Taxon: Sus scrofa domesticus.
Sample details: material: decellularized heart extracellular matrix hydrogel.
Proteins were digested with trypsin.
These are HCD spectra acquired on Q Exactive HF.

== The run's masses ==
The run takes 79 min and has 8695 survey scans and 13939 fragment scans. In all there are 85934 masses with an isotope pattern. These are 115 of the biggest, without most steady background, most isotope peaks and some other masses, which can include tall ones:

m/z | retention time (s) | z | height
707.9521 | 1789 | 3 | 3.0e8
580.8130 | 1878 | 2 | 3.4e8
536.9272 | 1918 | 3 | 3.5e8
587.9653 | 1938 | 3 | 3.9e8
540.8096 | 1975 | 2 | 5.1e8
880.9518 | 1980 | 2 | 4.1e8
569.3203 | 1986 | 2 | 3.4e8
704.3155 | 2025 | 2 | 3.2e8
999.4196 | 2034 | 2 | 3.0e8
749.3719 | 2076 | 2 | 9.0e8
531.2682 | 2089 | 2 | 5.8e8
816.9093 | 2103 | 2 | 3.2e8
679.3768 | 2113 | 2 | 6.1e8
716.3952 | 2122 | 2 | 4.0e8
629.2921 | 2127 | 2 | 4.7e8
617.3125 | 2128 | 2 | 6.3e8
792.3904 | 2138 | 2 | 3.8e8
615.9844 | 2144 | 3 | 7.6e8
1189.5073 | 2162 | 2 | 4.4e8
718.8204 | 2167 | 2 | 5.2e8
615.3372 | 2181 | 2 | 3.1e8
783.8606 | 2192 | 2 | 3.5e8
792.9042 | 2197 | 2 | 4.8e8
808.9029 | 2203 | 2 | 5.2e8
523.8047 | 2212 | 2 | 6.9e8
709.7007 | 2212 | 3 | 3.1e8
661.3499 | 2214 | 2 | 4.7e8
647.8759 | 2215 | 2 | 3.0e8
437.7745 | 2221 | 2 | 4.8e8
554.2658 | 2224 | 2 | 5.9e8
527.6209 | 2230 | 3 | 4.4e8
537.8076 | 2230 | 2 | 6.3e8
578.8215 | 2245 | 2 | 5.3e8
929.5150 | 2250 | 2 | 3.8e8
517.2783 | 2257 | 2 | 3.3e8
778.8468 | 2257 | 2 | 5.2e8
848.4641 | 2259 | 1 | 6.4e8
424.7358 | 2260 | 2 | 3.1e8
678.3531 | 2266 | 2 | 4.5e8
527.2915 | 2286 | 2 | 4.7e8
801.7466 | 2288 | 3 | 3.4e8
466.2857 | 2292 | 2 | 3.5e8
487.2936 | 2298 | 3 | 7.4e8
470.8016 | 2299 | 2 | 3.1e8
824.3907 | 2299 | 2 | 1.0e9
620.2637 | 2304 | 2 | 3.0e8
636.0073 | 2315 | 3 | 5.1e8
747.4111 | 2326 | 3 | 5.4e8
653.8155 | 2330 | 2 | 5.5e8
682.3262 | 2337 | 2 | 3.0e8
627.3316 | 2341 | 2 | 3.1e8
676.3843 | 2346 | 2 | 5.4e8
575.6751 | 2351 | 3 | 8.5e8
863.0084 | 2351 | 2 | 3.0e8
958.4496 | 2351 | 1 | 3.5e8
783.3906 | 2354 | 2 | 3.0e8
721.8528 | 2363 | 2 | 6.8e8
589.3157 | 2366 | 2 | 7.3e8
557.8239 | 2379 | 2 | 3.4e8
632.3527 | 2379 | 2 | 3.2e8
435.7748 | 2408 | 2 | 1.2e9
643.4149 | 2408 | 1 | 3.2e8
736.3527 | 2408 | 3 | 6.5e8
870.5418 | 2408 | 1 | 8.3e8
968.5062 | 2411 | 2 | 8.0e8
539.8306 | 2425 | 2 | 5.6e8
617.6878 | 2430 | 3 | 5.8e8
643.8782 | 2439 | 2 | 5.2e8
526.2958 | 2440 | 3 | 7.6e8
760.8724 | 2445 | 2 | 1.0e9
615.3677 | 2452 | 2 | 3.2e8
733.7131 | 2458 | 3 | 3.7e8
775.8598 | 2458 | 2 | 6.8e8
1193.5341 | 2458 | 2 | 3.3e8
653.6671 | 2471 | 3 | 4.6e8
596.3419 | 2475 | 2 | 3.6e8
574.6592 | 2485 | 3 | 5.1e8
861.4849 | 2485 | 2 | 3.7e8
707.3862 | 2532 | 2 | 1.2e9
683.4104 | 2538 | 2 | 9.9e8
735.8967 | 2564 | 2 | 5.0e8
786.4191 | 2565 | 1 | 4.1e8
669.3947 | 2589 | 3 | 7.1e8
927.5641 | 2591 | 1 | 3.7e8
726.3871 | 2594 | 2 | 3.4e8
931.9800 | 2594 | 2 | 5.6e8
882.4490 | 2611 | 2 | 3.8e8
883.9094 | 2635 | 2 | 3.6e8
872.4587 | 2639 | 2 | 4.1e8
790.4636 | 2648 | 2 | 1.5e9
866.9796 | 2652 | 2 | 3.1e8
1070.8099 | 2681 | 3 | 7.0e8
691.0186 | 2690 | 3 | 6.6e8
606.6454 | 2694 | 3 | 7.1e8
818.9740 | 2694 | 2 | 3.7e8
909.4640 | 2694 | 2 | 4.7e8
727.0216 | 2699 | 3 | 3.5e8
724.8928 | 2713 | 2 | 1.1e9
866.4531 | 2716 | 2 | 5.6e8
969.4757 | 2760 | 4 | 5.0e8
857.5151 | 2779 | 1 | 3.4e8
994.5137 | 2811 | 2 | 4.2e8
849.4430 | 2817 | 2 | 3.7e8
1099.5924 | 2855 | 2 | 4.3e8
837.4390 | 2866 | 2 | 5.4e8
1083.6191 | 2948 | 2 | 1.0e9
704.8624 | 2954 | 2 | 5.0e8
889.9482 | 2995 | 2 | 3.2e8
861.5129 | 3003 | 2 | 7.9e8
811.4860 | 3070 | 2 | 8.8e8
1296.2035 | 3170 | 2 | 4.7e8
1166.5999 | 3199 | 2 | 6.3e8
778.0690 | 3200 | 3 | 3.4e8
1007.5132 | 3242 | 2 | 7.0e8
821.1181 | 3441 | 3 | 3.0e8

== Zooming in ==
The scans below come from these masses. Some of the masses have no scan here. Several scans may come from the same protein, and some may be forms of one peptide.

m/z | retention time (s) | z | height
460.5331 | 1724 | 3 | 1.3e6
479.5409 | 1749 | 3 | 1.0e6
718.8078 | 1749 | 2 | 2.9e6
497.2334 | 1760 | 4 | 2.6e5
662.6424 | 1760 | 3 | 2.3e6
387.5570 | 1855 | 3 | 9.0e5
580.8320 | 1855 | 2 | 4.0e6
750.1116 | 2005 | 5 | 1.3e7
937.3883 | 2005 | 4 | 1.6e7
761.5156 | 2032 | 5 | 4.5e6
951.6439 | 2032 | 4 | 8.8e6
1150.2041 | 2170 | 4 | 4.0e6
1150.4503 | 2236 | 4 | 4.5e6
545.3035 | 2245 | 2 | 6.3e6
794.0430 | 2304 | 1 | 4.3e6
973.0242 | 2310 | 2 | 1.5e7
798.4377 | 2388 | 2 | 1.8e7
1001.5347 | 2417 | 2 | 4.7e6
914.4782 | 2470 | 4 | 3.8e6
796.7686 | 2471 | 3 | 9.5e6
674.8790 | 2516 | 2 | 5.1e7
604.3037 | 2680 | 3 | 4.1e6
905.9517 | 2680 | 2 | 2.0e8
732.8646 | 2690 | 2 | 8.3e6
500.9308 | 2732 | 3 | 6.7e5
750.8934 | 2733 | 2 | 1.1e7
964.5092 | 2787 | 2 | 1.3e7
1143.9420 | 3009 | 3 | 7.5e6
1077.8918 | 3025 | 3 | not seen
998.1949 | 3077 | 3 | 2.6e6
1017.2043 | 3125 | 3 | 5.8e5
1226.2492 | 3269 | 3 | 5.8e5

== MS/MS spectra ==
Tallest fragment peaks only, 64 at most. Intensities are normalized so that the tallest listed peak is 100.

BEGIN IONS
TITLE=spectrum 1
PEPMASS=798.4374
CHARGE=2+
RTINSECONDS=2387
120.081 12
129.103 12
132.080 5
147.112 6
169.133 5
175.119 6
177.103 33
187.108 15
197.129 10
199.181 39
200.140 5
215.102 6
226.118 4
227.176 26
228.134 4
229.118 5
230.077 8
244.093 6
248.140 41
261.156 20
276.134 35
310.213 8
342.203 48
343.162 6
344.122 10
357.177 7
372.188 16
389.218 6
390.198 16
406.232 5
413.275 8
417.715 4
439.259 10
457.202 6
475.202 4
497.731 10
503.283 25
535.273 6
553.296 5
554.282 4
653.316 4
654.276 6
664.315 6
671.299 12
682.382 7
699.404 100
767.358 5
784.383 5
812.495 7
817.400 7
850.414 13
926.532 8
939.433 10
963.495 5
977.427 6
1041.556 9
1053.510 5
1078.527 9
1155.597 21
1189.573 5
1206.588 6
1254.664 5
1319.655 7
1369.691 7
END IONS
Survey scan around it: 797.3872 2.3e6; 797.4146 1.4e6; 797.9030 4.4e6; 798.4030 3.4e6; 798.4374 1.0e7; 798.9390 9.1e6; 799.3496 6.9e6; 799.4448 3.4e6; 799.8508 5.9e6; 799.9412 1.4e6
Best match: ILDVNDNIPVIENK
Reliability: firm
Source protein: Cadherin domain-containing protein (A0A8D0QMC6)
What each peak is: {"129.103": "y1-18", "147.112": "y1", "169.133": "int(PV-28)", "187.108": "int(DV-28)", "197.129": "int(PV)", "199.181": "a2", "200.140": "int(NI-28)", "215.102": "int(DV)", "227.176": "b2", "228.134": "int(NI)", "229.118": "int(LD)", "230.077": "int(ND)", "244.093": "int(EN)", "261.156": "y2", "310.213": "int(IPV)", "342.203": "b3", "343.162": "int(DNI)", "344.122": "int(NDN)", "357.177": "int(IEN)", "372.188": "y3-18", "390.198": "y3", "457.202": "int(NDNI)", "503.283": "y4", "553.296": "int(PVIEN)", "653.316": "b6-17", "682.382": "y6-17", "699.404": "y6", "767.358": "b7-17", "784.383": "b7", "812.495": "y7", "926.532": "y8", "1041.556": "y9", "1155.597": "y10", "1254.664": "y11", "1369.691": "y12"}

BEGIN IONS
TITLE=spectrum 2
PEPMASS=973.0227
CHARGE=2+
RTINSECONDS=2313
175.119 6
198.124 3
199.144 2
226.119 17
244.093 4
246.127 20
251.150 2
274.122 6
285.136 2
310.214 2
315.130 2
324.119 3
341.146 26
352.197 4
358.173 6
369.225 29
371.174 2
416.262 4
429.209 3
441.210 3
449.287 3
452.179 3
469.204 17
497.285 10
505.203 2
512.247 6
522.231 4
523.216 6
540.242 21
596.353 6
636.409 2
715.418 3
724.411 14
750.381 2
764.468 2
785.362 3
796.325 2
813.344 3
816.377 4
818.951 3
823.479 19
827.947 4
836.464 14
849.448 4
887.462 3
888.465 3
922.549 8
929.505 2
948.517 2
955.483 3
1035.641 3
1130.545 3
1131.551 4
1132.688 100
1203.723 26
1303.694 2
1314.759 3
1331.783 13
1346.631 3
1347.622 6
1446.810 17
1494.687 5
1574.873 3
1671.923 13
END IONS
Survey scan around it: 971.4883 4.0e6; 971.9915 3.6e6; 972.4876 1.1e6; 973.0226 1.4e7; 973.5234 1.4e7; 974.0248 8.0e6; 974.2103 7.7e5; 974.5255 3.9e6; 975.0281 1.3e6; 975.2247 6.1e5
Best match: C(+57.02)LPQDQAPLVVQVQPPR
Reliability: firm
Source protein: a variant or close relative of Basement membrane-specific heparan sulfate proteoglycan core protein (A0A481BCW8)
What each peak is: {"175.119": "y1", "198.124": "int(PQ-28)", "199.144": "int(VV)", "226.119": "int(PQ)", "244.093": "int(QD)", "246.127": "a2", "274.122": "b2", "310.214": "int(PLV)", "315.130": "int(DQA)", "341.146": "int(PQD)", "352.197": "y3-17", "369.225": "y3", "371.174": "b3", "469.204": "int(PQDQ)", "497.285": "y4", "540.242": "int(PQDQA)", "596.353": "y5", "636.409": "int(PLVVQV)", "724.411": "y6", "796.325": "b7-17", "823.479": "y7", "827.947": "y15-17^2+", "836.464": "y15^2+", "922.549": "y8", "1035.641": "y9", "1132.688": "y10", "1203.723": "y11", "1314.759": "y12-17", "1331.783": "y12", "1446.810": "y13", "1574.873": "y14", "1671.923": "y15"}

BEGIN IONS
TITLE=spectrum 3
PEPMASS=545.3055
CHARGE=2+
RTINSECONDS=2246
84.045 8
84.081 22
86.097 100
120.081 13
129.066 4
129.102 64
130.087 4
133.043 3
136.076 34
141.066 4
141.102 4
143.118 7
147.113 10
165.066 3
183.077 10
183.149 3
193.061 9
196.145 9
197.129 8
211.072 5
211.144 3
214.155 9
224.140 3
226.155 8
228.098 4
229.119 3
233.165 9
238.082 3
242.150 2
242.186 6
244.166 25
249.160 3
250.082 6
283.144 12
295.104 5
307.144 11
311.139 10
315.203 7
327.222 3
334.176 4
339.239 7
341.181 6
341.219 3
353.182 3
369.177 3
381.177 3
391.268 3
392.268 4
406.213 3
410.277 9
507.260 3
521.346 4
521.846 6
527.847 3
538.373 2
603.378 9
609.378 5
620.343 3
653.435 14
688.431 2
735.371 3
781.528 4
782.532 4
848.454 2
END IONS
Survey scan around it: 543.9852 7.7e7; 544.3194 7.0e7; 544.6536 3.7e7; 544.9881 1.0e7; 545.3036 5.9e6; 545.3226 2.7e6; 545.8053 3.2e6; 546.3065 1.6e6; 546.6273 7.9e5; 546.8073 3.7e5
Best match: QILDLTVC(+57.02)K
Reliability: firm
Source protein: Cadherin domain-containing protein (A0A8D0QMC6)
What each peak is: {"84.045": "immonium Q-17", "84.081": "immonium K-17", "86.097": "immonium L/I", "129.102": "y1-18", "130.087": "y1-17", "133.043": "immonium C(cam)", "147.113": "y1", "214.155": "a2", "224.140": "b2-18", "242.150": "b2", "307.144": "y2", "406.213": "y3", "507.260": "y4", "620.343": "y5", "735.371": "y6", "848.454": "y7"}

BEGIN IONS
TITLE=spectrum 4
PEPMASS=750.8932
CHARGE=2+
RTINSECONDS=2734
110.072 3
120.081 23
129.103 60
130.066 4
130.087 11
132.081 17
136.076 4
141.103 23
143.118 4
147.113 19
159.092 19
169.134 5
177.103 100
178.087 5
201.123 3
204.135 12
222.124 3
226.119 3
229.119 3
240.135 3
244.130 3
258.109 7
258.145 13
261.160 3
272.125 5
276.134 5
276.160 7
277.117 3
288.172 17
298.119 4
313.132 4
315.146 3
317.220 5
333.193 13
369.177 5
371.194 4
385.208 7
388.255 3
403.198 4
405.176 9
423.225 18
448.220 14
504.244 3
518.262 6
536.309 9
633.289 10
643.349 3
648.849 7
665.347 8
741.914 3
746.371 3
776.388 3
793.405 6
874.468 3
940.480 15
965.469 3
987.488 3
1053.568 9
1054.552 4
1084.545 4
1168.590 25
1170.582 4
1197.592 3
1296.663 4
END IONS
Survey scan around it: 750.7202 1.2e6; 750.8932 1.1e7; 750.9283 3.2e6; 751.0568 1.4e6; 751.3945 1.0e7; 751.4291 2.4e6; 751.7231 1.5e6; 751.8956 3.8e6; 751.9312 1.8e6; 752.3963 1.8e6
Best match: (+57.02)-FKDIFQEIFEK
Reliability: good
Source protein: Isocitrate dehydrogenase [NADP], mitochondrial (IDH2, P33198)
What each peak is: {"120.081": "immonium F", "129.103": "y1-18", "130.087": "y1-17", "147.113": "y1", "177.103": "a1", "201.123": "int(DI-28)", "229.119": "int(DI)", "244.130": "int(KD)", "258.109": "int(QE)", "258.145": "y2-18", "261.160": "int(IF)", "276.134": "int(FQ)", "276.160": "y2", "277.117": "int(FE)", "333.193": "b2", "371.194": "int(QEI)", "405.176": "int(FQE)", "423.225": "y3", "448.220": "b3", "504.244": "int(DIFQ)", "518.262": "int(IFQE)", "536.309": "y4", "648.849": "y10^2+", "665.347": "y5", "776.388": "y6-17", "793.405": "y6", "940.480": "y7", "965.469": "b7", "1053.568": "y8", "1168.590": "y9"}

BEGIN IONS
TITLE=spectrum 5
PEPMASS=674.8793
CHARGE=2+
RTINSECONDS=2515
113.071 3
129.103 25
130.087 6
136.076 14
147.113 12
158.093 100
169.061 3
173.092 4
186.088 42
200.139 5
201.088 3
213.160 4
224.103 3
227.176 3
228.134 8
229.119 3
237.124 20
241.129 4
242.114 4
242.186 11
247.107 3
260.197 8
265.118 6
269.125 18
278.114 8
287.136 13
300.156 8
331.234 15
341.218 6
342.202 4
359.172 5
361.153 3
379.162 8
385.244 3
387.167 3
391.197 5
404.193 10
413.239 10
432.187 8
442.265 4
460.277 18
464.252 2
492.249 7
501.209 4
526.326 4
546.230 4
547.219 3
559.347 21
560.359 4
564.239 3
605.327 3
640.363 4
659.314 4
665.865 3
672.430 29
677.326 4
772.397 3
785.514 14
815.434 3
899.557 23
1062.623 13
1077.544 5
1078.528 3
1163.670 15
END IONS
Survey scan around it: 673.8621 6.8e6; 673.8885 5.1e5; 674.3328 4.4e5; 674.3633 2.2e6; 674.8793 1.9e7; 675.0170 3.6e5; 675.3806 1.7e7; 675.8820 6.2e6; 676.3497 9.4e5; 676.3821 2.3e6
Best match: no peptide assigned

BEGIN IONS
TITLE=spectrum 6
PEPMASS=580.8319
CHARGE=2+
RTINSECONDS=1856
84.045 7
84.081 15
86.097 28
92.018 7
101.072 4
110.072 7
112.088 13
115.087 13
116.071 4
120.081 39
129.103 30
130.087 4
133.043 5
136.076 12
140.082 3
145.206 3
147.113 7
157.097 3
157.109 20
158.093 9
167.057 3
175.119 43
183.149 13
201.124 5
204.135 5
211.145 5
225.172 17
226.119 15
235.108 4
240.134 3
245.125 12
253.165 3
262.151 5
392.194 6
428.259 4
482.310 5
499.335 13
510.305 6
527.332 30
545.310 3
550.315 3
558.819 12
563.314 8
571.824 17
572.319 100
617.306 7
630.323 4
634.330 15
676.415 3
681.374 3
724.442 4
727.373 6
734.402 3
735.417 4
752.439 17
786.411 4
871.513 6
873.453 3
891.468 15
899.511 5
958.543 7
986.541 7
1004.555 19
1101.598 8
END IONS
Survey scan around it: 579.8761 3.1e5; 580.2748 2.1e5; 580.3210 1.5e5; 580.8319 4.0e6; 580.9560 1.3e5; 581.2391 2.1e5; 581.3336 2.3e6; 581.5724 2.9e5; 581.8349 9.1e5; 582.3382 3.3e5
Best match: RLGTVPQFSR
Reliability: firm
Source protein: Basement membrane-specific heparan sulfate proteoglycan core protein (A0A481BCW8)
What each peak is: {"84.045": "immonium Q-17", "86.097": "immonium L/I", "101.072": "immonium Q", "112.088": "immonium R-17", "120.081": "immonium F", "157.109": "y1-18", "158.093": "y1-17", "175.119": "y1", "201.124": "int(TV)", "226.119": "int(PQ)", "235.108": "int(FS)", "245.125": "y2-17", "253.165": "b2-17", "262.151": "y2", "392.194": "y3-17", "428.259": "b4", "499.335": "a5", "510.305": "b5-17", "527.332": "b5", "571.824": "p-18^2+", "572.319": "p-17^2+", "617.306": "y5-17", "634.330": "y5", "724.442": "a7", "735.417": "b7-17", "752.439": "b7", "871.513": "a8", "873.453": "y8-18", "891.468": "y8", "899.511": "b8", "958.543": "a9", "986.541": "b9", "1004.555": "y9"}

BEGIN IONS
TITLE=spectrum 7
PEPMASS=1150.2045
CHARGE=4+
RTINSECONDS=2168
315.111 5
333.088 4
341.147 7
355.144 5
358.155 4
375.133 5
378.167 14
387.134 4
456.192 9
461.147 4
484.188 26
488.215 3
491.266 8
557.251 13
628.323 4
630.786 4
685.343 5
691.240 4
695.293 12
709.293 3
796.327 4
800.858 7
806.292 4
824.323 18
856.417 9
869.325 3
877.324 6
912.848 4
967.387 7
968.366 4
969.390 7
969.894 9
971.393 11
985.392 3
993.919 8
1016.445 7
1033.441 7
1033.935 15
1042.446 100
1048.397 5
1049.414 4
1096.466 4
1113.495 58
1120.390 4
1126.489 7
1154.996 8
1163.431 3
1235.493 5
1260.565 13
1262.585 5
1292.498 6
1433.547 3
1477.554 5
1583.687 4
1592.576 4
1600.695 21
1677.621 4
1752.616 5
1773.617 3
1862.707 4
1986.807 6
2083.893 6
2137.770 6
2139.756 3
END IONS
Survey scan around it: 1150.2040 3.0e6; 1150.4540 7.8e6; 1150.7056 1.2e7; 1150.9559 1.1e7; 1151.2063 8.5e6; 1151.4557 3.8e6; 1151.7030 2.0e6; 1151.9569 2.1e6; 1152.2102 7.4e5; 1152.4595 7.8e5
Best match: DYVC(+57.02)DGQEDC(+57.02)RDGSDELDC(+57.02)GPAPPC(+57.02)EPNEFPC(+57.02)GNGHC(+57.02)ALK
Reliability: good
Source protein: Basement membrane-specific heparan sulfate proteoglycan core protein (A0A481BCW8)
What each peak is: {"315.111": "int(C(+57.02)GP)", "333.088": "int(C(+57.02)DG)", "341.147": "int(EPN)", "355.144": "int(PPC(+57.02))", "375.133": "int(VC(+57.02)D)", "378.167": "b3", "387.134": "int(PC(+57.02)E)", "461.147": "int(C(+57.02)DGQ)", "484.188": "int(PPC(+57.02)E)", "488.215": "int(PNEF)", "491.266": "y4", "557.251": "y10^2+", "628.323": "y5", "630.786": "y11^2+", "685.343": "y6", "691.240": "b11-17^2+", "800.858": "y14^2+", "856.417": "y8", "985.392": "y17-17^2+", "993.919": "y17^2+", "1016.445": "y9", "1033.441": "y18-18^2+", "1033.935": "y18-17^2+", "1042.446": "y18^2+", "1096.466": "y10-17", "1113.495": "y10", "1126.489": "y20^2+", "1154.996": "y21^2+", "1260.565": "y11", "1583.687": "y14-17", "1600.695": "y14", "1862.707": "b32-18^2+", "1986.807": "y17", "2083.893": "y18"}

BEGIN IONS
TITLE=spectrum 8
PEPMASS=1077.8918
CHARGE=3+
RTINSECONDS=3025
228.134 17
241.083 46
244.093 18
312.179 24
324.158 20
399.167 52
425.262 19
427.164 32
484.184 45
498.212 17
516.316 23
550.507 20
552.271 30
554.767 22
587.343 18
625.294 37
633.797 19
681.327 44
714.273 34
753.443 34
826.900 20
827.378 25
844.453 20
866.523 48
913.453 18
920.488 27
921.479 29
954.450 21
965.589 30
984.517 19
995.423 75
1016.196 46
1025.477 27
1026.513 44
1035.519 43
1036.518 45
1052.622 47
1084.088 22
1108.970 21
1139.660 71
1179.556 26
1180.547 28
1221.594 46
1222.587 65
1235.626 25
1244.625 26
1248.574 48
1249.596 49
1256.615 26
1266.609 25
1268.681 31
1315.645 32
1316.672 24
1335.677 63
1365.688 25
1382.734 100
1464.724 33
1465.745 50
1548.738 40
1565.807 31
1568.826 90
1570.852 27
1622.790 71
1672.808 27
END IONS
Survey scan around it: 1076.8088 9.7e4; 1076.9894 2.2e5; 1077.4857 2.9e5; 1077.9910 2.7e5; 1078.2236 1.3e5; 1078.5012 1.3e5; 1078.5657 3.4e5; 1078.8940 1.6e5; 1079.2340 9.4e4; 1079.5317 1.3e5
Best match: ANPPELDQAEDLASLVSVNESSVLNTLLHR
Reliability: good
Source protein: G protein-coupled receptor kinase 3 (MYO18B, A0A8D1CJL1)
What each peak is: {"312.179": "y2", "324.158": "int(PPE)", "425.262": "y3", "753.443": "y6", "866.523": "y7", "965.589": "y8", "1016.196": "y28^3+", "1052.622": "y9", "1084.088": "y20^2+", "1139.660": "y10", "1268.681": "y11", "1365.688": "y12-17", "1382.734": "y12", "1568.826": "y14"}

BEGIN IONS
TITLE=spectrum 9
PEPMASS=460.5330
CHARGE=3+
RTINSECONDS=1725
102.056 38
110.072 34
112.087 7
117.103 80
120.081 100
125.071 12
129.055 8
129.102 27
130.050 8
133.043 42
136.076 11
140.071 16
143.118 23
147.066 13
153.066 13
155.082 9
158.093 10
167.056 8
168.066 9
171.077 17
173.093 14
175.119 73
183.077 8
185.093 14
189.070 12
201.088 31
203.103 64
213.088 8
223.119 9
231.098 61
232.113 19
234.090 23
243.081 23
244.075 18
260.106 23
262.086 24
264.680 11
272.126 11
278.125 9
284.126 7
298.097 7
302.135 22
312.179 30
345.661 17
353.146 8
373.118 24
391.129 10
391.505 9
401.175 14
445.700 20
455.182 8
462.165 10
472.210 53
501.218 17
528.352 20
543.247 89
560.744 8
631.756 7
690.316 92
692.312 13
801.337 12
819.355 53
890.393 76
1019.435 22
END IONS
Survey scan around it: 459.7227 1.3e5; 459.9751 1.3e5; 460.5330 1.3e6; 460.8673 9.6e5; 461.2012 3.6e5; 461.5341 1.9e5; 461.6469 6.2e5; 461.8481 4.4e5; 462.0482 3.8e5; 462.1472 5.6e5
Best match: VC(+57.02)TEAEFAC(+57.02)HR
Reliability: firm
Source protein: Basement membrane-specific heparan sulfate proteoglycan core protein (A0A481BCW8)
What each peak is: {"102.056": "immonium E", "110.072": "immonium H", "112.087": "immonium R-17", "120.081": "immonium F", "133.043": "immonium C(cam)", "158.093": "y1-17", "173.093": "int(EA-28)", "175.119": "y1", "183.077": "int(EA-18)", "201.088": "int(EA)", "203.103": "int(TE-28)", "213.088": "int(TE-18)", "231.098": "int(TE)", "232.113": "a2", "234.090": "int(C(+57.02)T-28)", "244.075": "int(C(+57.02)T-18)", "260.106": "b2", "262.086": "int(C(+57.02)T)", "272.126": "y4^2+", "284.126": "int(TEA-18)", "298.097": "int(C(+57.02)H)", "302.135": "int(TEA)", "312.179": "y2", "345.661": "y5^2+", "373.118": "int(C(+57.02)TE-18)", "391.129": "int(C(+57.02)TE)", "401.175": "y6-18^2+", "445.700": "y7^2+", "455.182": "y3-17", "462.165": "int(C(+57.02)TEA)", "472.210": "y3", "501.218": "y8-18^2+", "543.247": "y4", "560.744": "y9^2+", "631.756": "y10-18^2+", "690.316": "y5", "801.337": "y6-18", "819.355": "y6", "890.393": "y7", "1019.435": "y8"}

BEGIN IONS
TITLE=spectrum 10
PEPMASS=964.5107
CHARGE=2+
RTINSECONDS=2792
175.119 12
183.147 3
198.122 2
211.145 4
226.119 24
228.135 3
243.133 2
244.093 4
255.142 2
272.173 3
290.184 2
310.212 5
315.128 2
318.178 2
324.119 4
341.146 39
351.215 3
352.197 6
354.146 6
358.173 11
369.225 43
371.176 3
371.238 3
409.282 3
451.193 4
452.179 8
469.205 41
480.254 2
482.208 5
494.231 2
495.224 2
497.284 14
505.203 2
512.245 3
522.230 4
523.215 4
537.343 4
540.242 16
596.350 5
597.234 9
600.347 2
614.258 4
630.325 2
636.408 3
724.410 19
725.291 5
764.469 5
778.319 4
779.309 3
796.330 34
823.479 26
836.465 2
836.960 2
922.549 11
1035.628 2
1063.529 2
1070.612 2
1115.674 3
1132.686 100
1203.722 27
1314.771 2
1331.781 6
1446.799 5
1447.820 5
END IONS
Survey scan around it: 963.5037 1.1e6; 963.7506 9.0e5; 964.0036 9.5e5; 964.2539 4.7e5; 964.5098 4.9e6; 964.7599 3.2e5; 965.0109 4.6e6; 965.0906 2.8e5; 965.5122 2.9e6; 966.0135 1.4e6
Relative to scan 2, this peptide measures about 17.02 Da lighter. The peaks in common include scan 2's y7, y8, y9, y10, y11, y12, y13 and y15^2+. Moved by the same mass: scan 2's b3 to 354.146.
Best match: C(+39.99)LPQDQAPLVVQVQPPR
Reliability: fair
Source protein: a variant or close relative of Basement membrane-specific heparan sulfate proteoglycan core protein (A0A481BCW8), if the peptide is right
What each peak is: {"175.119": "y1", "198.122": "int(PQ-28)", "211.145": "int(LP)", "226.119": "int(PQ)", "228.135": "int(VQ)", "244.093": "int(QD)", "255.142": "y2-17", "272.173": "y2", "310.212": "int(PLV)", "315.128": "int(DQA)", "341.146": "int(PQD)", "351.215": "y3-18", "352.197": "y3-17", "354.146": "b3", "369.225": "y3", "409.282": "int(PLVV)", "469.205": "int(PQDQ)", "480.254": "y4-17", "482.208": "b4", "497.284": "y4", "537.343": "int(PLVVQ)", "540.242": "int(PQDQA)", "596.350": "y5", "597.234": "b5", "636.408": "int(PLVVQV)", "724.410": "y6", "725.291": "b6", "778.319": "b7-18", "779.309": "b7-17", "796.330": "b7", "823.479": "y7", "836.465": "y15^2+", "836.960": "y15^2+ 13C", "922.549": "y8", "1035.628": "y9", "1132.686": "y10", "1203.722": "y11", "1331.781": "y12", "1446.799": "y13"}

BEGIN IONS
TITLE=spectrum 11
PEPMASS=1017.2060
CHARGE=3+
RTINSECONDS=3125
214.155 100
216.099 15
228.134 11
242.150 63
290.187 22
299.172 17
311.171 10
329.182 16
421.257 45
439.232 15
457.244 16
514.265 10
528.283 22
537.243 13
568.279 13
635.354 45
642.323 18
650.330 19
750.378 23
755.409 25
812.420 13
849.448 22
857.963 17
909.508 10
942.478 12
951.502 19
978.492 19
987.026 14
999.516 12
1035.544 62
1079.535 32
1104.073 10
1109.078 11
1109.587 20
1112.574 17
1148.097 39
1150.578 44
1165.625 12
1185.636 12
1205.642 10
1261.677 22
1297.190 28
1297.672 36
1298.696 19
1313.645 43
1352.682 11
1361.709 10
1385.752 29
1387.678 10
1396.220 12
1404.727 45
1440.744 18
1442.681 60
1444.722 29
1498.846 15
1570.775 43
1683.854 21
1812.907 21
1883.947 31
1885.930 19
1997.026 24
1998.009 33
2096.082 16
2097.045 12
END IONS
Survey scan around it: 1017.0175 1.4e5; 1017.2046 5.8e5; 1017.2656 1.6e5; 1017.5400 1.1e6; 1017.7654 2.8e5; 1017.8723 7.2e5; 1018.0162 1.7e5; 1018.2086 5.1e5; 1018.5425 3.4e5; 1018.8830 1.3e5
Best match: (+57.02)-LASQANIAQVLAELKEYATEVDVDFVR
Reliability: fair
Source protein: AP complex subunit beta (AP2B1, A0A8D1RIH7), if the peptide is right
What each peak is: {"214.155": "a2", "216.099": "int(SQ)", "228.134": "int(NI)", "242.150": "b2", "299.172": "int(ANI)", "311.171": "b3-18", "329.182": "b3", "421.257": "y3", "439.232": "b4-18", "457.244": "b4", "528.283": "b5", "635.354": "y5", "642.323": "b6", "750.378": "y6", "755.409": "b7", "849.448": "y7", "942.478": "y16^2+", "978.492": "y8", "1079.535": "y9", "1104.073": "y19-17^2+", "1112.574": "y19^2+", "1148.097": "y20^2+", "1150.578": "y10", "1261.677": "y22^2+", "1297.190": "y23^2+", "1313.645": "y11", "1352.682": "y24-17^2+", "1396.220": "y25-17^2+", "1404.727": "y25^2+", "1442.681": "y12", "1570.775": "y13", "1683.854": "y14", "1812.907": "y15", "1883.947": "y16", "1997.026": "y17", "2096.082": "y18"}

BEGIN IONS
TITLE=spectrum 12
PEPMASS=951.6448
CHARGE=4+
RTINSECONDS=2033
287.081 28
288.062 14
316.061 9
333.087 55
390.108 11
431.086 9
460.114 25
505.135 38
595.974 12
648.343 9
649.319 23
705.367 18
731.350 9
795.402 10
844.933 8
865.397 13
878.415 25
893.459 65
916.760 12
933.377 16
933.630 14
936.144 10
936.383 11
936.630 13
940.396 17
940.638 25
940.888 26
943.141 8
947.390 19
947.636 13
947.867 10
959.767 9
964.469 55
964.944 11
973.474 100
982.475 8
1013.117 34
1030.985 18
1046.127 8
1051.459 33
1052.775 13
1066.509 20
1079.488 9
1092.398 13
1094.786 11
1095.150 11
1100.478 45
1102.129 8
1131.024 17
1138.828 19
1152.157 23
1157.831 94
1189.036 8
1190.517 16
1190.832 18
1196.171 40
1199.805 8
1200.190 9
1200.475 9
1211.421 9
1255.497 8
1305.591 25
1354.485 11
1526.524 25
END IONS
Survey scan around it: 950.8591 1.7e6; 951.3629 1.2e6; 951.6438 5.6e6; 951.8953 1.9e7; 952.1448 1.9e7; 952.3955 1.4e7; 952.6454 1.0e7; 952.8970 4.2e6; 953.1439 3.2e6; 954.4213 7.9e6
Best match: (+57.02)-C(+57.02)DGDFDC(+57.02)EDRTDEADC(+57.02)PVKRPEDVC(+57.02)GPTQFR
Reliability: good
Source protein: Basement membrane-specific heparan sulfate proteoglycan core protein (A0A481BCW8)
What each peak is: {"333.087": "b2", "390.108": "b3", "505.135": "b4", "595.974": "y15^3+", "648.343": "y5", "649.319": "y16^3+", "705.367": "y6", "731.350": "y12^2+", "795.402": "y13^2+", "844.933": "y14^2+", "865.397": "y7", "878.415": "y22^3+", "893.459": "y15^2+", "916.760": "y23^3+", "947.390": "p-17^4+", "947.636": "p-17^4+ 13C", "959.767": "y24^3+", "964.469": "y8", "973.474": "y16^2+", "1013.117": "y25^3+", "1030.985": "y17^2+", "1051.459": "y26^3+", "1066.509": "y18^2+", "1079.488": "y9", "1100.478": "y27^3+", "1131.024": "y19^2+", "1138.828": "y28^3+", "1157.831": "y29^3+", "1190.517": "y10-18", "1196.171": "y30^3+", "1305.591": "y11"}

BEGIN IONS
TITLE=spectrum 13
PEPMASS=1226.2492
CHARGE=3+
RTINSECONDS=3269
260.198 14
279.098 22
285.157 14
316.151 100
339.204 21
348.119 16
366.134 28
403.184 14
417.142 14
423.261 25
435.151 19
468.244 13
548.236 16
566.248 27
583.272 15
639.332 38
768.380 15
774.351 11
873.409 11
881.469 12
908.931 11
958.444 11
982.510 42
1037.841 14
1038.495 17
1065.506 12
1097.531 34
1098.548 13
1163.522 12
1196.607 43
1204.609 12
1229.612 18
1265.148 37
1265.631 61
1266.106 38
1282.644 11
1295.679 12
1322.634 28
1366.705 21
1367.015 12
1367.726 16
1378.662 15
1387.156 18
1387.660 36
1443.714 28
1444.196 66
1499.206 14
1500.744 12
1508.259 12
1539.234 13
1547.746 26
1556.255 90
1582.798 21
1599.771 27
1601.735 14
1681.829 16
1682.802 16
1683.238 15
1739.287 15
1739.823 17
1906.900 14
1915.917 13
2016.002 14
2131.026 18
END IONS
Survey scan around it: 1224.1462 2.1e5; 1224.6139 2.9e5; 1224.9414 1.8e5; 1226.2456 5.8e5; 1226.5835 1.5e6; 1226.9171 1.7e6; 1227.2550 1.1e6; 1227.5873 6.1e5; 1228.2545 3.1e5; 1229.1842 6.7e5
Best match: SIDYSPQLEDAGSEAFREVSEAVVDTLESEYLK
Reliability: firm
Source protein: Basement membrane-specific heparan sulfate proteoglycan core protein (A0A481BCW8)
What each peak is: {"260.198": "y2", "279.098": "int(DY)", "316.151": "b3", "339.204": "int(PQL)", "423.261": "y3", "468.244": "int(PQLE)", "548.236": "b5-18", "566.248": "b5", "583.272": "int(PQLED)", "639.332": "y5", "768.380": "y6", "881.469": "y7", "982.510": "y8", "1097.531": "y9", "1196.607": "y10", "1229.612": "y22^2+", "1295.679": "y11", "1322.634": "y24^2+", "1366.705": "y12", "1378.662": "y25-17^2+", "1387.156": "y25^2+", "1387.660": "y25^2+ 13C", "1443.714": "y26^2+", "1499.206": "y27-17^2+", "1547.746": "y28-17^2+", "1556.255": "y28^2+", "1582.798": "y14", "1599.771": "y29^2+", "1681.829": "y15"}

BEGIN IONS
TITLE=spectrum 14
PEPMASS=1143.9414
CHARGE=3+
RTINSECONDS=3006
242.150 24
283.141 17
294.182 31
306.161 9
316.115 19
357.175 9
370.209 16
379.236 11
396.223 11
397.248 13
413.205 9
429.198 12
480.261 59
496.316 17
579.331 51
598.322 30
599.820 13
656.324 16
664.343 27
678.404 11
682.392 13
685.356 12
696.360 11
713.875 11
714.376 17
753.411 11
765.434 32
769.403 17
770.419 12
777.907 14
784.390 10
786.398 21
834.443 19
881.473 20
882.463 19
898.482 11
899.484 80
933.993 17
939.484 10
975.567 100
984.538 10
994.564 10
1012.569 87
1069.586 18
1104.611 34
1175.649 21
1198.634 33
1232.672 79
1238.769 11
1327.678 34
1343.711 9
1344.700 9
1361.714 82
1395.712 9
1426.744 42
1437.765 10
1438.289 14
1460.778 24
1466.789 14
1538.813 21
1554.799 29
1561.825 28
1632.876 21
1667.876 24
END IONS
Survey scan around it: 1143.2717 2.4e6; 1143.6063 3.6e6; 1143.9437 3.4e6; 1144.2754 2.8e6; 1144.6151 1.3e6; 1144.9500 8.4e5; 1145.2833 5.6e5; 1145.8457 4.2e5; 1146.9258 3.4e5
Best match: not identified

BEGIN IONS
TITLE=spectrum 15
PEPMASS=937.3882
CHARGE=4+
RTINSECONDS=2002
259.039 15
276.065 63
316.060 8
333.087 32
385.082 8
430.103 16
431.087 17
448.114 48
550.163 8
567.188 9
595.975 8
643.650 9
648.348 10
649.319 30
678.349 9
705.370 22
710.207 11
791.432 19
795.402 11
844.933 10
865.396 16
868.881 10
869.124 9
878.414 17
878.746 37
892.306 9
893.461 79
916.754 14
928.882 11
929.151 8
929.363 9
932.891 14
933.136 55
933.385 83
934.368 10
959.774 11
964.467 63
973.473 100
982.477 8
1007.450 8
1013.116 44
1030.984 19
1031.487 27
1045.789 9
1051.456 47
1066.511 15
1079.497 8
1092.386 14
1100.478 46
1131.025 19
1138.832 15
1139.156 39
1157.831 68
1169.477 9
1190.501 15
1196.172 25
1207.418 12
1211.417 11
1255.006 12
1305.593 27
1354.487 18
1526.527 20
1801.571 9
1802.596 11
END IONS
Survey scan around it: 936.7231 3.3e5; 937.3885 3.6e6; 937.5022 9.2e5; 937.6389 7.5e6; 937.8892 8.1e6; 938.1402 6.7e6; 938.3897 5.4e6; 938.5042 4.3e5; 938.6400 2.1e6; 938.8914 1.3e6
Against scan 12, this peptide measures about 57.03 Da lighter. The peaks in common include that scan's y23^3+, y24^3+, y25^3+, y26^3+, y27^3+, y28^3+, y29^3+ and y30^3+. Moved by the same mass: that scan's b2 to 276.065, b3 to 333.087, b4 to 448.114.
Best match: C(+57.02)DGDFDC(+57.02)EDRTDEADC(+57.02)PVKRPEDVC(+57.02)GPTQFR
Reliability: firm
Source protein: Basement membrane-specific heparan sulfate proteoglycan core protein (A0A481BCW8)
What each peak is: {"276.065": "b2", "333.087": "b3", "430.103": "b4-18", "448.114": "b4", "595.975": "y15^3+", "648.348": "y5", "649.319": "y16^3+", "705.370": "y6", "710.207": "b6", "795.402": "y13^2+", "844.933": "y14^2+", "865.396": "y7", "878.414": "y22^3+", "878.746": "y22^3+ 13C", "893.461": "y15^2+", "916.754": "y23^3+", "932.891": "p-18^4+", "933.136": "p-17^4+", "933.385": "p-17^4+ 13C", "959.774": "y24^3+", "964.467": "y8", "973.473": "y16^2+", "1013.116": "y25^3+", "1030.984": "y17^2+", "1031.487": "y17^2+ 13C", "1051.456": "y26^3+", "1066.511": "y18^2+", "1079.497": "y9", "1100.478": "y27^3+", "1131.025": "y19^2+", "1138.832": "y28^3+", "1157.831": "y29^3+", "1196.172": "y30^3+", "1305.593": "y11"}

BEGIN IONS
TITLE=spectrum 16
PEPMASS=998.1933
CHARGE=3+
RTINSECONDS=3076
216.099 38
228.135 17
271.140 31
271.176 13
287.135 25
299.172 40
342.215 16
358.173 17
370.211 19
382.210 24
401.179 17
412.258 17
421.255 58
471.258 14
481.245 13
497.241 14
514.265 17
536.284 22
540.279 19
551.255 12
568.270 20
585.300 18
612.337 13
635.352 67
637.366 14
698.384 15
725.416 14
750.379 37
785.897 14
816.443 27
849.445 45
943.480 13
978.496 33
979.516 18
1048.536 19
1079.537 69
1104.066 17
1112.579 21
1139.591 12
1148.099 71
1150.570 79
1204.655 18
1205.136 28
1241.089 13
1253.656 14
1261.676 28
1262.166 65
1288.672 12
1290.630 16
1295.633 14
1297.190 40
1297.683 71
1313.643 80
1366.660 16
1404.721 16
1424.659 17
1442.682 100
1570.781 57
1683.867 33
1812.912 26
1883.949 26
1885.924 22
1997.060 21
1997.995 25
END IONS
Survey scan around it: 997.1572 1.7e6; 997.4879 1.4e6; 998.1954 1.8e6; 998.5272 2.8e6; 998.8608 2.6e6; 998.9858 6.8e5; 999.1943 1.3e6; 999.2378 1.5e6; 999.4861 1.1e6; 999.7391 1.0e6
Best match: LASQANIAQVLAELKEYATEVDVDFVR
Reliability: firm
Source protein: AP complex subunit beta (AP2B1, A0A8D1RIH7)
What each peak is: {"216.099": "int(SQ)", "228.135": "int(NI)", "287.135": "int(ASQ)", "299.172": "int(ANI)", "358.173": "int(ASQA)", "370.211": "int(ANIA)", "382.210": "b4-18", "401.179": "int(SQAN)", "412.258": "int(IAQV)", "421.255": "y3", "471.258": "b5", "536.284": "y4", "540.279": "y9^2+", "568.270": "b6-17", "585.300": "b6", "635.352": "y5", "698.384": "b7", "750.379": "y6", "785.897": "y13^2+", "849.445": "y7", "978.496": "y8", "979.516": "b10-17", "1048.536": "y18^2+", "1079.537": "y9", "1104.066": "y19-17^2+", "1112.579": "y19^2+", "1139.591": "y20-17^2+", "1148.099": "y20^2+", "1150.570": "y10", "1204.655": "y21^2+", "1261.676": "y22^2+", "1288.672": "y23-17^2+", "1295.633": "y11-18", "1297.190": "y23^2+", "1297.683": "y23^2+ 13C", "1313.643": "y11", "1404.721": "y25^2+", "1424.659": "y12-18", "1442.682": "y12", "1570.781": "y13", "1683.867": "y14", "1812.912": "y15", "1883.949": "y16", "1997.060": "y17"}

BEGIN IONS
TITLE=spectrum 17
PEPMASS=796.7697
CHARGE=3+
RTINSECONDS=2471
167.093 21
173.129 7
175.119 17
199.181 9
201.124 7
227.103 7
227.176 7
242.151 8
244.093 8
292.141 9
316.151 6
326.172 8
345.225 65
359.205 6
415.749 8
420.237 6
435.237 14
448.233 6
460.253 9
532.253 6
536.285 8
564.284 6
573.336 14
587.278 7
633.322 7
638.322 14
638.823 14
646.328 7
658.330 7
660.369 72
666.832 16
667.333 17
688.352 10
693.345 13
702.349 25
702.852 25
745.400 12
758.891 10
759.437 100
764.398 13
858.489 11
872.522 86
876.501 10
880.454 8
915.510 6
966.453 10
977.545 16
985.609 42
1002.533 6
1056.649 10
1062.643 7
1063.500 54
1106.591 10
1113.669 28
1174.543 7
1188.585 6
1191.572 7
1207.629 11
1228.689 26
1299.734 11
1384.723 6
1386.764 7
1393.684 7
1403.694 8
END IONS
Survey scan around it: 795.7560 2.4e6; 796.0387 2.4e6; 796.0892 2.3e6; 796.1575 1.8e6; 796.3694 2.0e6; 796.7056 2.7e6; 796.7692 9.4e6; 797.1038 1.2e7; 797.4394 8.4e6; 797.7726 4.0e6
Best match: H(+57.02)PKPEVLGSSADGALLVSLDGLR
Reliability: tentative
Also possible: (+57.02)-HPKPEVLGSSADGALLVSLDGLR (speculative)
The fragments leave the site open.
Source protein: Tenascin-X (A0A8D1Y3U0), if the peptide is right
What each peak is, assuming the first: {"167.093": "a1", "173.129": "int(SL-28)", "175.119": "y1", "199.181": "int(LL-28)", "201.124": "int(SL)", "227.103": "int(PE)", "227.176": "int(LL)", "242.151": "int(GAL)", "244.093": "int(ADG)", "292.141": "b2", "316.151": "int(SLD)", "326.172": "int(PEV)", "345.225": "y3", "420.237": "b3", "460.253": "y4", "536.285": "b10-18^2+", "573.336": "y5", "638.322": "b12^2+", "638.823": "b12^2+ 13C", "646.328": "b5", "660.369": "y6", "666.832": "b13^2+", "667.333": "b13^2+ 13C", "693.345": "b14-18^2+", "702.349": "b14^2+", "702.852": "b14^2+ 13C", "745.400": "b6", "758.891": "b15^2+", "759.437": "y7", "858.489": "b7", "872.522": "y8", "915.510": "b8", "985.609": "y9", "1002.533": "b9", "1056.649": "y10", "1113.669": "y11", "1228.689": "y12", "1299.734": "y13", "1386.764": "y14", "1403.694": "b14"}

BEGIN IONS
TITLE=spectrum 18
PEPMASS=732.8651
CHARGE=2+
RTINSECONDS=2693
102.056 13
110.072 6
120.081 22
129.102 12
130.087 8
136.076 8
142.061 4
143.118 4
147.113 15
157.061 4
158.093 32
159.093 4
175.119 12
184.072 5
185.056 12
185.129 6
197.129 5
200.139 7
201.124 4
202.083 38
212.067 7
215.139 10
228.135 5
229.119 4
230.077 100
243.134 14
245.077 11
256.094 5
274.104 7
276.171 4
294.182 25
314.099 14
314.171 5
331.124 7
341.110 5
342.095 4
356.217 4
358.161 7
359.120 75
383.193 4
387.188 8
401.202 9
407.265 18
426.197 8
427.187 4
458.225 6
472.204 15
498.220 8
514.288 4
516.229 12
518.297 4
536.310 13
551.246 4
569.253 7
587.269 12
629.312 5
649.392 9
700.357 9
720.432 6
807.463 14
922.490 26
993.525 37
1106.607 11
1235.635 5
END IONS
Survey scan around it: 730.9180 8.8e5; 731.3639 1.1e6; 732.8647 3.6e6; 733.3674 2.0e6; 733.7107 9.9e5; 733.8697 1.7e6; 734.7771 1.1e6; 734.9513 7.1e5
Best match: DGGEIRSMPLDFK
Reliability: tentative
Also possible: DGGERISMPLDFK (speculative)
The peaks leave doubt about the order of one residue pair.
What each peak is, assuming the first: {"102.056": "immonium E", "120.081": "immonium F", "129.102": "y1-18", "130.087": "y1-17", "147.113": "y1", "201.124": "int(LD-28)", "202.083": "a3", "212.067": "b3-18", "215.139": "int(EI-28)", "229.119": "int(LD)", "230.077": "b3", "243.134": "int(EI)", "276.171": "y2-18", "294.182": "y2", "331.124": "a4", "341.110": "b4-18", "359.120": "b4", "472.204": "b5", "993.525": "y8", "1106.607": "y9"}

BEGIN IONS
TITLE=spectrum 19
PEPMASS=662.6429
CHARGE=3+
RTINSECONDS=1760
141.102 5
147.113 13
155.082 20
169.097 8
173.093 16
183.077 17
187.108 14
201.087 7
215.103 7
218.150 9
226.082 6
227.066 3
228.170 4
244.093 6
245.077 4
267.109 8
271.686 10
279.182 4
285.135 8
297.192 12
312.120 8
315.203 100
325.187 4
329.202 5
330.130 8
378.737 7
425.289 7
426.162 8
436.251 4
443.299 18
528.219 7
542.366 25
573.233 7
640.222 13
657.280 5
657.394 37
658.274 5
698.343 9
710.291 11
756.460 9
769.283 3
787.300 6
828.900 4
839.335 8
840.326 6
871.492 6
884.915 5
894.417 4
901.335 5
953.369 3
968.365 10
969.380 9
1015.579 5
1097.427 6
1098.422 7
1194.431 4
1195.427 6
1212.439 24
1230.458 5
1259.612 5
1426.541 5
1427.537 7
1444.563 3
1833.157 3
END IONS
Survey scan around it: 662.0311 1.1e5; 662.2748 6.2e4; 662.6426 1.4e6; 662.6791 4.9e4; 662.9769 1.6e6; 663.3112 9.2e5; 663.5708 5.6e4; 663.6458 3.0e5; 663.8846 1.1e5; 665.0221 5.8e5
Best match: EAENFHEEEDVDVKPAK
Reliability: firm
Source protein: Nexilin (NEXN, A0A4X1UPZ9)
What each peak is: {"141.102": "int(PA-28)", "147.113": "y1", "169.097": "int(PA)", "173.093": "a2", "183.077": "b2-18", "187.108": "int(DV-28)", "201.087": "b2", "215.103": "int(DV)", "218.150": "y2", "226.082": "int(EN-18)", "227.066": "int(ED-18)", "228.170": "int(VK)", "244.093": "int(EN)", "245.077": "int(ED)", "267.109": "int(HE)", "271.686": "y5^2+", "285.135": "int(FH)", "297.192": "y3-18", "312.120": "b3-18", "315.203": "y3", "329.202": "y6^2+", "330.130": "b3", "378.737": "y7^2+", "425.289": "y4-18", "426.162": "b4-18", "436.251": "y8^2+", "443.299": "y4", "528.219": "int(ENFH)", "542.366": "y5", "573.233": "b5-18", "657.394": "y6", "698.343": "y12^2+", "710.291": "b6-18", "756.460": "y7", "828.900": "y14^2+", "839.335": "b7-18", "840.326": "b7-17", "871.492": "y8", "884.915": "y15-17^2+", "968.365": "b8-18", "1097.427": "b9-18", "1098.422": "b9-18 13C", "1212.439": "b10-18", "1230.458": "b10", "1426.541": "b12-18", "1427.537": "b12-17", "1444.563": "b12"}

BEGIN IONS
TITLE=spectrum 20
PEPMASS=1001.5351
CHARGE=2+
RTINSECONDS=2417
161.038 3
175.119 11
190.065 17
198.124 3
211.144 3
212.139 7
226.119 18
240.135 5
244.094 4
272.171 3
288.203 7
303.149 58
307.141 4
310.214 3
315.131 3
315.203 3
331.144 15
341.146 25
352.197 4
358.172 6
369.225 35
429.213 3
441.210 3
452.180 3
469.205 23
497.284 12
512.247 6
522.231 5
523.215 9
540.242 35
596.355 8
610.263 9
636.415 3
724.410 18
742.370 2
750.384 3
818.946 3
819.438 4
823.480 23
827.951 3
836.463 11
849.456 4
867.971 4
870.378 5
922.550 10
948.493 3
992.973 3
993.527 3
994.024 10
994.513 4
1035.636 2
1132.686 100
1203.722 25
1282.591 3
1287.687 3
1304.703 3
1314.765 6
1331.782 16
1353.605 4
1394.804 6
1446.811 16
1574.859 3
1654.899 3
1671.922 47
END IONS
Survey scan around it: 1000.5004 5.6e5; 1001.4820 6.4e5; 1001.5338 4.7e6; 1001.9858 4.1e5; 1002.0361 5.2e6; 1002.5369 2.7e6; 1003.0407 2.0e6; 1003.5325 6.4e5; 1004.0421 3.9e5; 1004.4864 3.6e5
Relative to scan 2, the neutral mass is about 57.02 Da heavier. Recurring here: scan 2's y9, y10, y11, y12, y13, y14, y15 and y15^2+. Shifted by that mass: that scan's b2 to 331.144.
Best match: (+57.02)-C(+57.02)LPQDQAPLVVQVQPPR
Reliability: fair
Source protein: a variant or close relative of Basement membrane-specific heparan sulfate proteoglycan core protein (A0A481BCW8), if the peptide is right
What each peak is: {"175.119": "y1", "190.065": "a1", "198.124": "int(PQ-28)", "211.144": "int(LP)", "226.119": "int(PQ)", "244.094": "int(QD)", "272.171": "y2", "303.149": "a2", "310.214": "int(PLV)", "315.131": "int(DQA)", "331.144": "b2", "341.146": "int(PQD)", "352.197": "y3-17", "369.225": "y3", "469.205": "int(PQDQ)", "497.284": "y4", "540.242": "int(PQDQA)", "596.355": "y5", "724.410": "y6", "823.480": "y7", "827.951": "y15-17^2+", "836.463": "y15^2+", "870.378": "b7", "922.550": "y8", "1035.636": "y9", "1132.686": "y10", "1203.722": "y11", "1314.765": "y12-17", "1331.782": "y12", "1446.811": "y13", "1574.859": "y14", "1654.899": "y15-17", "1671.922": "y15"}

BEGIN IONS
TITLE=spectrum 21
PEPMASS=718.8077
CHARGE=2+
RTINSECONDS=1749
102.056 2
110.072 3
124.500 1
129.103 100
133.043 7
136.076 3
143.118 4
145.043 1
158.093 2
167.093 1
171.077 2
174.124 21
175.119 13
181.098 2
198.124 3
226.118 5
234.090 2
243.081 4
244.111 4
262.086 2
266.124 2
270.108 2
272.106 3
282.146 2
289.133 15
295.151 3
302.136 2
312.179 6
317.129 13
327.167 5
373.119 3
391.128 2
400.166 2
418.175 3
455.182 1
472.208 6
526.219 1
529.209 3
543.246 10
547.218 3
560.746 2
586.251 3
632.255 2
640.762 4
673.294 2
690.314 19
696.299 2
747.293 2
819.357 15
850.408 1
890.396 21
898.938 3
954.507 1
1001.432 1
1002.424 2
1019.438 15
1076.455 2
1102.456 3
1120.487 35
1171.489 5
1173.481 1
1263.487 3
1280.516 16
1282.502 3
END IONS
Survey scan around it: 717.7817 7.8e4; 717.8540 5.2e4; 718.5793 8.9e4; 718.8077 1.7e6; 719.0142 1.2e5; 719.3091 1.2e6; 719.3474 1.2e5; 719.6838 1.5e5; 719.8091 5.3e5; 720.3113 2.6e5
Compared with scan 9, the neutral mass is about 57.02 Da heavier. Recurring here: scan 9's y2, y3, y4, y5, y6, y7, y8 and y9^2+. Moved by the same mass: scan 9's b2 to 317.129.
Best match: (+57.02)-VC(+57.02)TEAEFAC(+57.02)HR
Reliability: good
Source protein: Basement membrane-specific heparan sulfate proteoglycan core protein (A0A481BCW8)
What each peak is: {"102.056": "immonium E", "110.072": "immonium H", "129.103": "a1", "133.043": "immonium C(cam)", "158.093": "y1-17", "175.119": "y1", "234.090": "int(C(+57.02)T-28)", "262.086": "int(C(+57.02)T)", "289.133": "a2", "295.151": "y2-17", "302.136": "int(TEA)", "312.179": "y2", "317.129": "b2", "373.119": "int(C(+57.02)TE-18)", "391.128": "int(C(+57.02)TE)", "400.166": "b3-18", "418.175": "b3", "455.182": "y3-17", "472.208": "y3", "526.219": "y4-17", "529.209": "b4-18", "543.246": "y4", "547.218": "b4", "560.746": "y9^2+", "632.255": "y10-17^2+", "640.762": "y10^2+", "673.294": "y5-17", "690.314": "y5", "747.293": "b6", "819.357": "y6", "890.396": "y7", "1001.432": "y8-18", "1019.438": "y8", "1120.487": "y9", "1263.487": "y10-17", "1280.516": "y10"}

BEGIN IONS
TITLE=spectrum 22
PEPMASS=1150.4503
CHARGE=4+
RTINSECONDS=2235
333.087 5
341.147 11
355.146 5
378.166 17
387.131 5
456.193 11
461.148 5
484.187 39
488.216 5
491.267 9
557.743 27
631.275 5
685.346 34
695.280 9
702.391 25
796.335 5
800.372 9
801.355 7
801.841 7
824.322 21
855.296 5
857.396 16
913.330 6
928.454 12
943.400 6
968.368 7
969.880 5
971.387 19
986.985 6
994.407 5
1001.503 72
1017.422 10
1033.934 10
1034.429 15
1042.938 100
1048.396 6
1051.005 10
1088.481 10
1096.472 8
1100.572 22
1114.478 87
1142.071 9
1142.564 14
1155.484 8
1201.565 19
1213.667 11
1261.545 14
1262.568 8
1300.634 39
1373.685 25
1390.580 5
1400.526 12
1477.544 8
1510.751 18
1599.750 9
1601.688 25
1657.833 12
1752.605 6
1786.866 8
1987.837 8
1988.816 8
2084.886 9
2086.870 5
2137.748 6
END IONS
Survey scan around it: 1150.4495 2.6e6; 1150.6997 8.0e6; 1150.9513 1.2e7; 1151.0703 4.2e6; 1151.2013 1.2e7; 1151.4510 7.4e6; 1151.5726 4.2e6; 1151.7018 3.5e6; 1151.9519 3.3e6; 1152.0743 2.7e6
Against scan 7, the neutral mass is about 0.98 Da heavier. Shared peaks include that scan's b3, y4 and y6. Shifted by that mass, divided by the ion's charge: that scan's y8 to 857.396, y9 to 1017.422, y10 to 1114.478, y10^2+ to 557.743, y11 to 1261.545.
Best match: DYVC(+57.02)DGQEDC(+57.02)RDGSDELDC(+57.02)GPAPPC(+57.02)EPNEFPC(+57.02)GN(+0.98)GHC(+57.02)ALK
Reliability: good
Source protein: Basement membrane-specific heparan sulfate proteoglycan core protein (A0A481BCW8)
What each peak is: {"333.087": "int(C(+57.02)DG)", "341.147": "int(EPN)", "355.146": "int(PPC(+57.02))", "378.166": "b3", "387.131": "int(PC(+57.02)E)", "461.148": "int(C(+57.02)DGQ)", "484.187": "int(PPC(+57.02)E)", "488.216": "int(PNEF)", "491.267": "y4", "557.743": "y10^2+", "631.275": "y11^2+", "685.346": "y6", "695.280": "int(PPC(+57.02)EPN)", "800.372": "y7", "801.355": "y14^2+", "857.396": "y8", "994.407": "y17^2+", "1017.422": "y9", "1033.934": "y18-18^2+", "1034.429": "y18-17^2+", "1042.938": "y18^2+", "1114.478": "y10", "1155.484": "y21^2+", "1261.545": "y11", "1390.580": "y12", "1601.688": "y14", "1987.837": "y17", "2084.886": "y18"}

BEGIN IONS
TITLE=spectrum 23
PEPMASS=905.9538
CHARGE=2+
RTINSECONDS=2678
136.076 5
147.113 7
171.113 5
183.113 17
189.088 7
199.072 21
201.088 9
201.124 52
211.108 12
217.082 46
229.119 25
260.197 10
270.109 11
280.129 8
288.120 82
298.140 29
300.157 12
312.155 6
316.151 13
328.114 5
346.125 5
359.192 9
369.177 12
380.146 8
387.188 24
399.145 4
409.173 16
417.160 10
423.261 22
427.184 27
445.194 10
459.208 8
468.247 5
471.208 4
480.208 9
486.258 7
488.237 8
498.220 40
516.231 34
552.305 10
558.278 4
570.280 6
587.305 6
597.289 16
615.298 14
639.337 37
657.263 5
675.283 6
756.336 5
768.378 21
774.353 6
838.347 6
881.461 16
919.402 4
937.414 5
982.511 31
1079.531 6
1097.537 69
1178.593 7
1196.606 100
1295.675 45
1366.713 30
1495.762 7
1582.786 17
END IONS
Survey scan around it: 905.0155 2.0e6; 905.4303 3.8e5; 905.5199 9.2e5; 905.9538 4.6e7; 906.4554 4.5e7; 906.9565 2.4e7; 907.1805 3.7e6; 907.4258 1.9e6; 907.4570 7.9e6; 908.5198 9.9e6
Against scan 13, the neutral mass is about 1865.83 Da lighter. The peaks in common include scan 13's y6, y7, y8, y9, y10, y11, y12 and y14.
Best match: EVSEAVVDTLESEYLK
Reliability: firm
Source protein: Basement membrane-specific heparan sulfate proteoglycan core protein (A0A481BCW8)
What each peak is: {"136.076": "immonium Y", "147.113": "y1", "171.113": "int(AV)", "189.088": "int(SE-28)", "199.072": "int(SE-18)", "201.088": "int(EA)", "201.124": "a2", "211.108": "b2-18", "217.082": "int(SE)", "229.119": "b2", "260.197": "y2", "270.109": "int(SEA-18)", "288.120": "int(SEA)", "298.140": "b3-18", "300.157": "int(EAV)", "316.151": "b3", "328.114": "int(ESE-18)", "346.125": "int(ESE)", "380.146": "int(SEY)", "387.188": "int(VSEA)", "423.261": "y3", "427.184": "b4-18", "445.194": "b4", "459.208": "int(DTLE)", "488.237": "a5", "498.220": "b5-18", "516.231": "b5", "552.305": "y4", "587.305": "a6", "597.289": "b6-18", "615.298": "b6", "639.337": "y5", "768.378": "y6", "881.461": "y7", "982.511": "y8", "1079.531": "y9-18", "1097.537": "y9", "1178.593": "y10-18", "1196.606": "y10", "1295.675": "y11", "1366.713": "y12", "1495.762": "y13", "1582.786": "y14"}

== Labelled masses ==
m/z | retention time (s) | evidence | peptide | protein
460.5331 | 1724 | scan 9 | VC(+57.02)TEAEFAC(+57.02)HR | Basement membrane-specific heparan sulfate proteoglycan core protein (A0A481BCW8)
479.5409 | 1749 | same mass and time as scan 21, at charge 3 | (+57.02)-VC(+57.02)TEAEFAC(+57.02)HR | Basement membrane-specific heparan sulfate proteoglycan core protein (A0A481BCW8)
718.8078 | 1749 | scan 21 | (+57.02)-VC(+57.02)TEAEFAC(+57.02)HR | Basement membrane-specific heparan sulfate proteoglycan core protein (A0A481BCW8)
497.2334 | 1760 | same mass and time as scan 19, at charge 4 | EAENFHEEEDVDVKPAK | NEXN
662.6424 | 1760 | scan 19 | EAENFHEEEDVDVKPAK | NEXN
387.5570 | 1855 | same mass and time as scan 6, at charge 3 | RLGTVPQFSR | Basement membrane-specific heparan sulfate proteoglycan core protein (A0A481BCW8)
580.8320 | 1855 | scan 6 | RLGTVPQFSR | Basement membrane-specific heparan sulfate proteoglycan core protein (A0A481BCW8)
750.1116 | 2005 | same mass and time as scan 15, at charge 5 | C(+57.02)DGDFDC(+57.02)EDRTDEADC(+57.02)PVKRPEDVC(+57.02)GPTQFR | Basement membrane-specific heparan sulfate proteoglycan core protein (A0A481BCW8)
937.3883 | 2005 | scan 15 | C(+57.02)DGDFDC(+57.02)EDRTDEADC(+57.02)PVKRPEDVC(+57.02)GPTQFR | Basement membrane-specific heparan sulfate proteoglycan core protein (A0A481BCW8)
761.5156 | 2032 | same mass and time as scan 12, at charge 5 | (+57.02)-C(+57.02)DGDFDC(+57.02)EDRTDEADC(+57.02)PVKRPEDVC(+57.02)GPTQFR | Basement membrane-specific heparan sulfate proteoglycan core protein (A0A481BCW8)
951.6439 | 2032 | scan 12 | (+57.02)-C(+57.02)DGDFDC(+57.02)EDRTDEADC(+57.02)PVKRPEDVC(+57.02)GPTQFR | Basement membrane-specific heparan sulfate proteoglycan core protein (A0A481BCW8)
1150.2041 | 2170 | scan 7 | DYVC(+57.02)DGQEDC(+57.02)RDGSDELDC(+57.02)GPAPPC(+57.02)EPNEFPC(+57.02)GNGHC(+57.02)ALK | Basement membrane-specific heparan sulfate proteoglycan core protein (A0A481BCW8)
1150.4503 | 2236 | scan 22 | DYVC(+57.02)DGQEDC(+57.02)RDGSDELDC(+57.02)GPAPPC(+57.02)EPNEFPC(+57.02)GN(+0.98)GHC(+57.02)ALK | Basement membrane-specific heparan sulfate proteoglycan core protein (A0A481BCW8)
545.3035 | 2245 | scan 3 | QILDLTVC(+57.02)K | Cadherin domain-containing protein (A0A8D0QMC6)
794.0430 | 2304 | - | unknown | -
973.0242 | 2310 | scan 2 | C(+57.02)LPQDQAPLVVQVQPPR | a variant or close relative of Basement membrane-specific heparan sulfate proteoglycan core protein (A0A481BCW8)
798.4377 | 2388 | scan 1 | ILDVNDNIPVIENK | Cadherin domain-containing protein (A0A8D0QMC6)
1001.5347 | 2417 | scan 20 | (+57.02)-C(+57.02)LPQDQAPLVVQVQPPR (uncertain) | a variant or close relative of Basement membrane-specific heparan sulfate proteoglycan core protein (A0A481BCW8), if the peptide is right
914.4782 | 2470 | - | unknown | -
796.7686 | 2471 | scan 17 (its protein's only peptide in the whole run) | H(+57.02)PKPEVLGSSADGALLVSLDGLR (only a guess) | Tenascin-X (A0A8D1Y3U0), if the peptide is right (rests on one peptide)
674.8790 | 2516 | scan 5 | unknown | -
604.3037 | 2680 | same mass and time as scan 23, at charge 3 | EVSEAVVDTLESEYLK | Basement membrane-specific heparan sulfate proteoglycan core protein (A0A481BCW8)
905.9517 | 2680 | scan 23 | EVSEAVVDTLESEYLK | Basement membrane-specific heparan sulfate proteoglycan core protein (A0A481BCW8)
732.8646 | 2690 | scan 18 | DGGEIRSMPLDFK (uncertain) | -
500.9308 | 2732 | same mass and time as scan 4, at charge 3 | (+57.02)-FKDIFQEIFEK | IDH2
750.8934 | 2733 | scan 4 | (+57.02)-FKDIFQEIFEK | IDH2
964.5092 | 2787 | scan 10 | C(+39.99)LPQDQAPLVVQVQPPR (uncertain) | a variant or close relative of Basement membrane-specific heparan sulfate proteoglycan core protein (A0A481BCW8), if the peptide is right
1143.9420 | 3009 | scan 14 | unknown | -
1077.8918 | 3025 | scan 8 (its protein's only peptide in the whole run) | ANPPELDQAEDLASLVSVNESSVLNTLLHR | MYO18B (rests on one peptide)
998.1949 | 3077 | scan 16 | LASQANIAQVLAELKEYATEVDVDFVR | AP2B1
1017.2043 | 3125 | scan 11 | (+57.02)-LASQANIAQVLAELKEYATEVDVDFVR (uncertain) | AP2B1, if the peptide is right
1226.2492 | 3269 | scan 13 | SIDYSPQLEDAGSEAFREVSEAVVDTLESEYLK | Basement membrane-specific heparan sulfate proteoglycan core protein (A0A481BCW8)

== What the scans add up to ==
- Scans 1 and 3: 2 peptides of Cadherin domain-containing protein (A0A8D0QMC6). These scans cover residues 268-281 and 590-598 of its 1127 residues.
- Scans 2, 6, 7, 9, 12, 13, 15, 21, 22 and 23: 7 peptides of Basement membrane-specific heparan sulfate proteoglycan core protein (A0A481BCW8) or of its close relatives. Scans 10 and 20 may belong here too.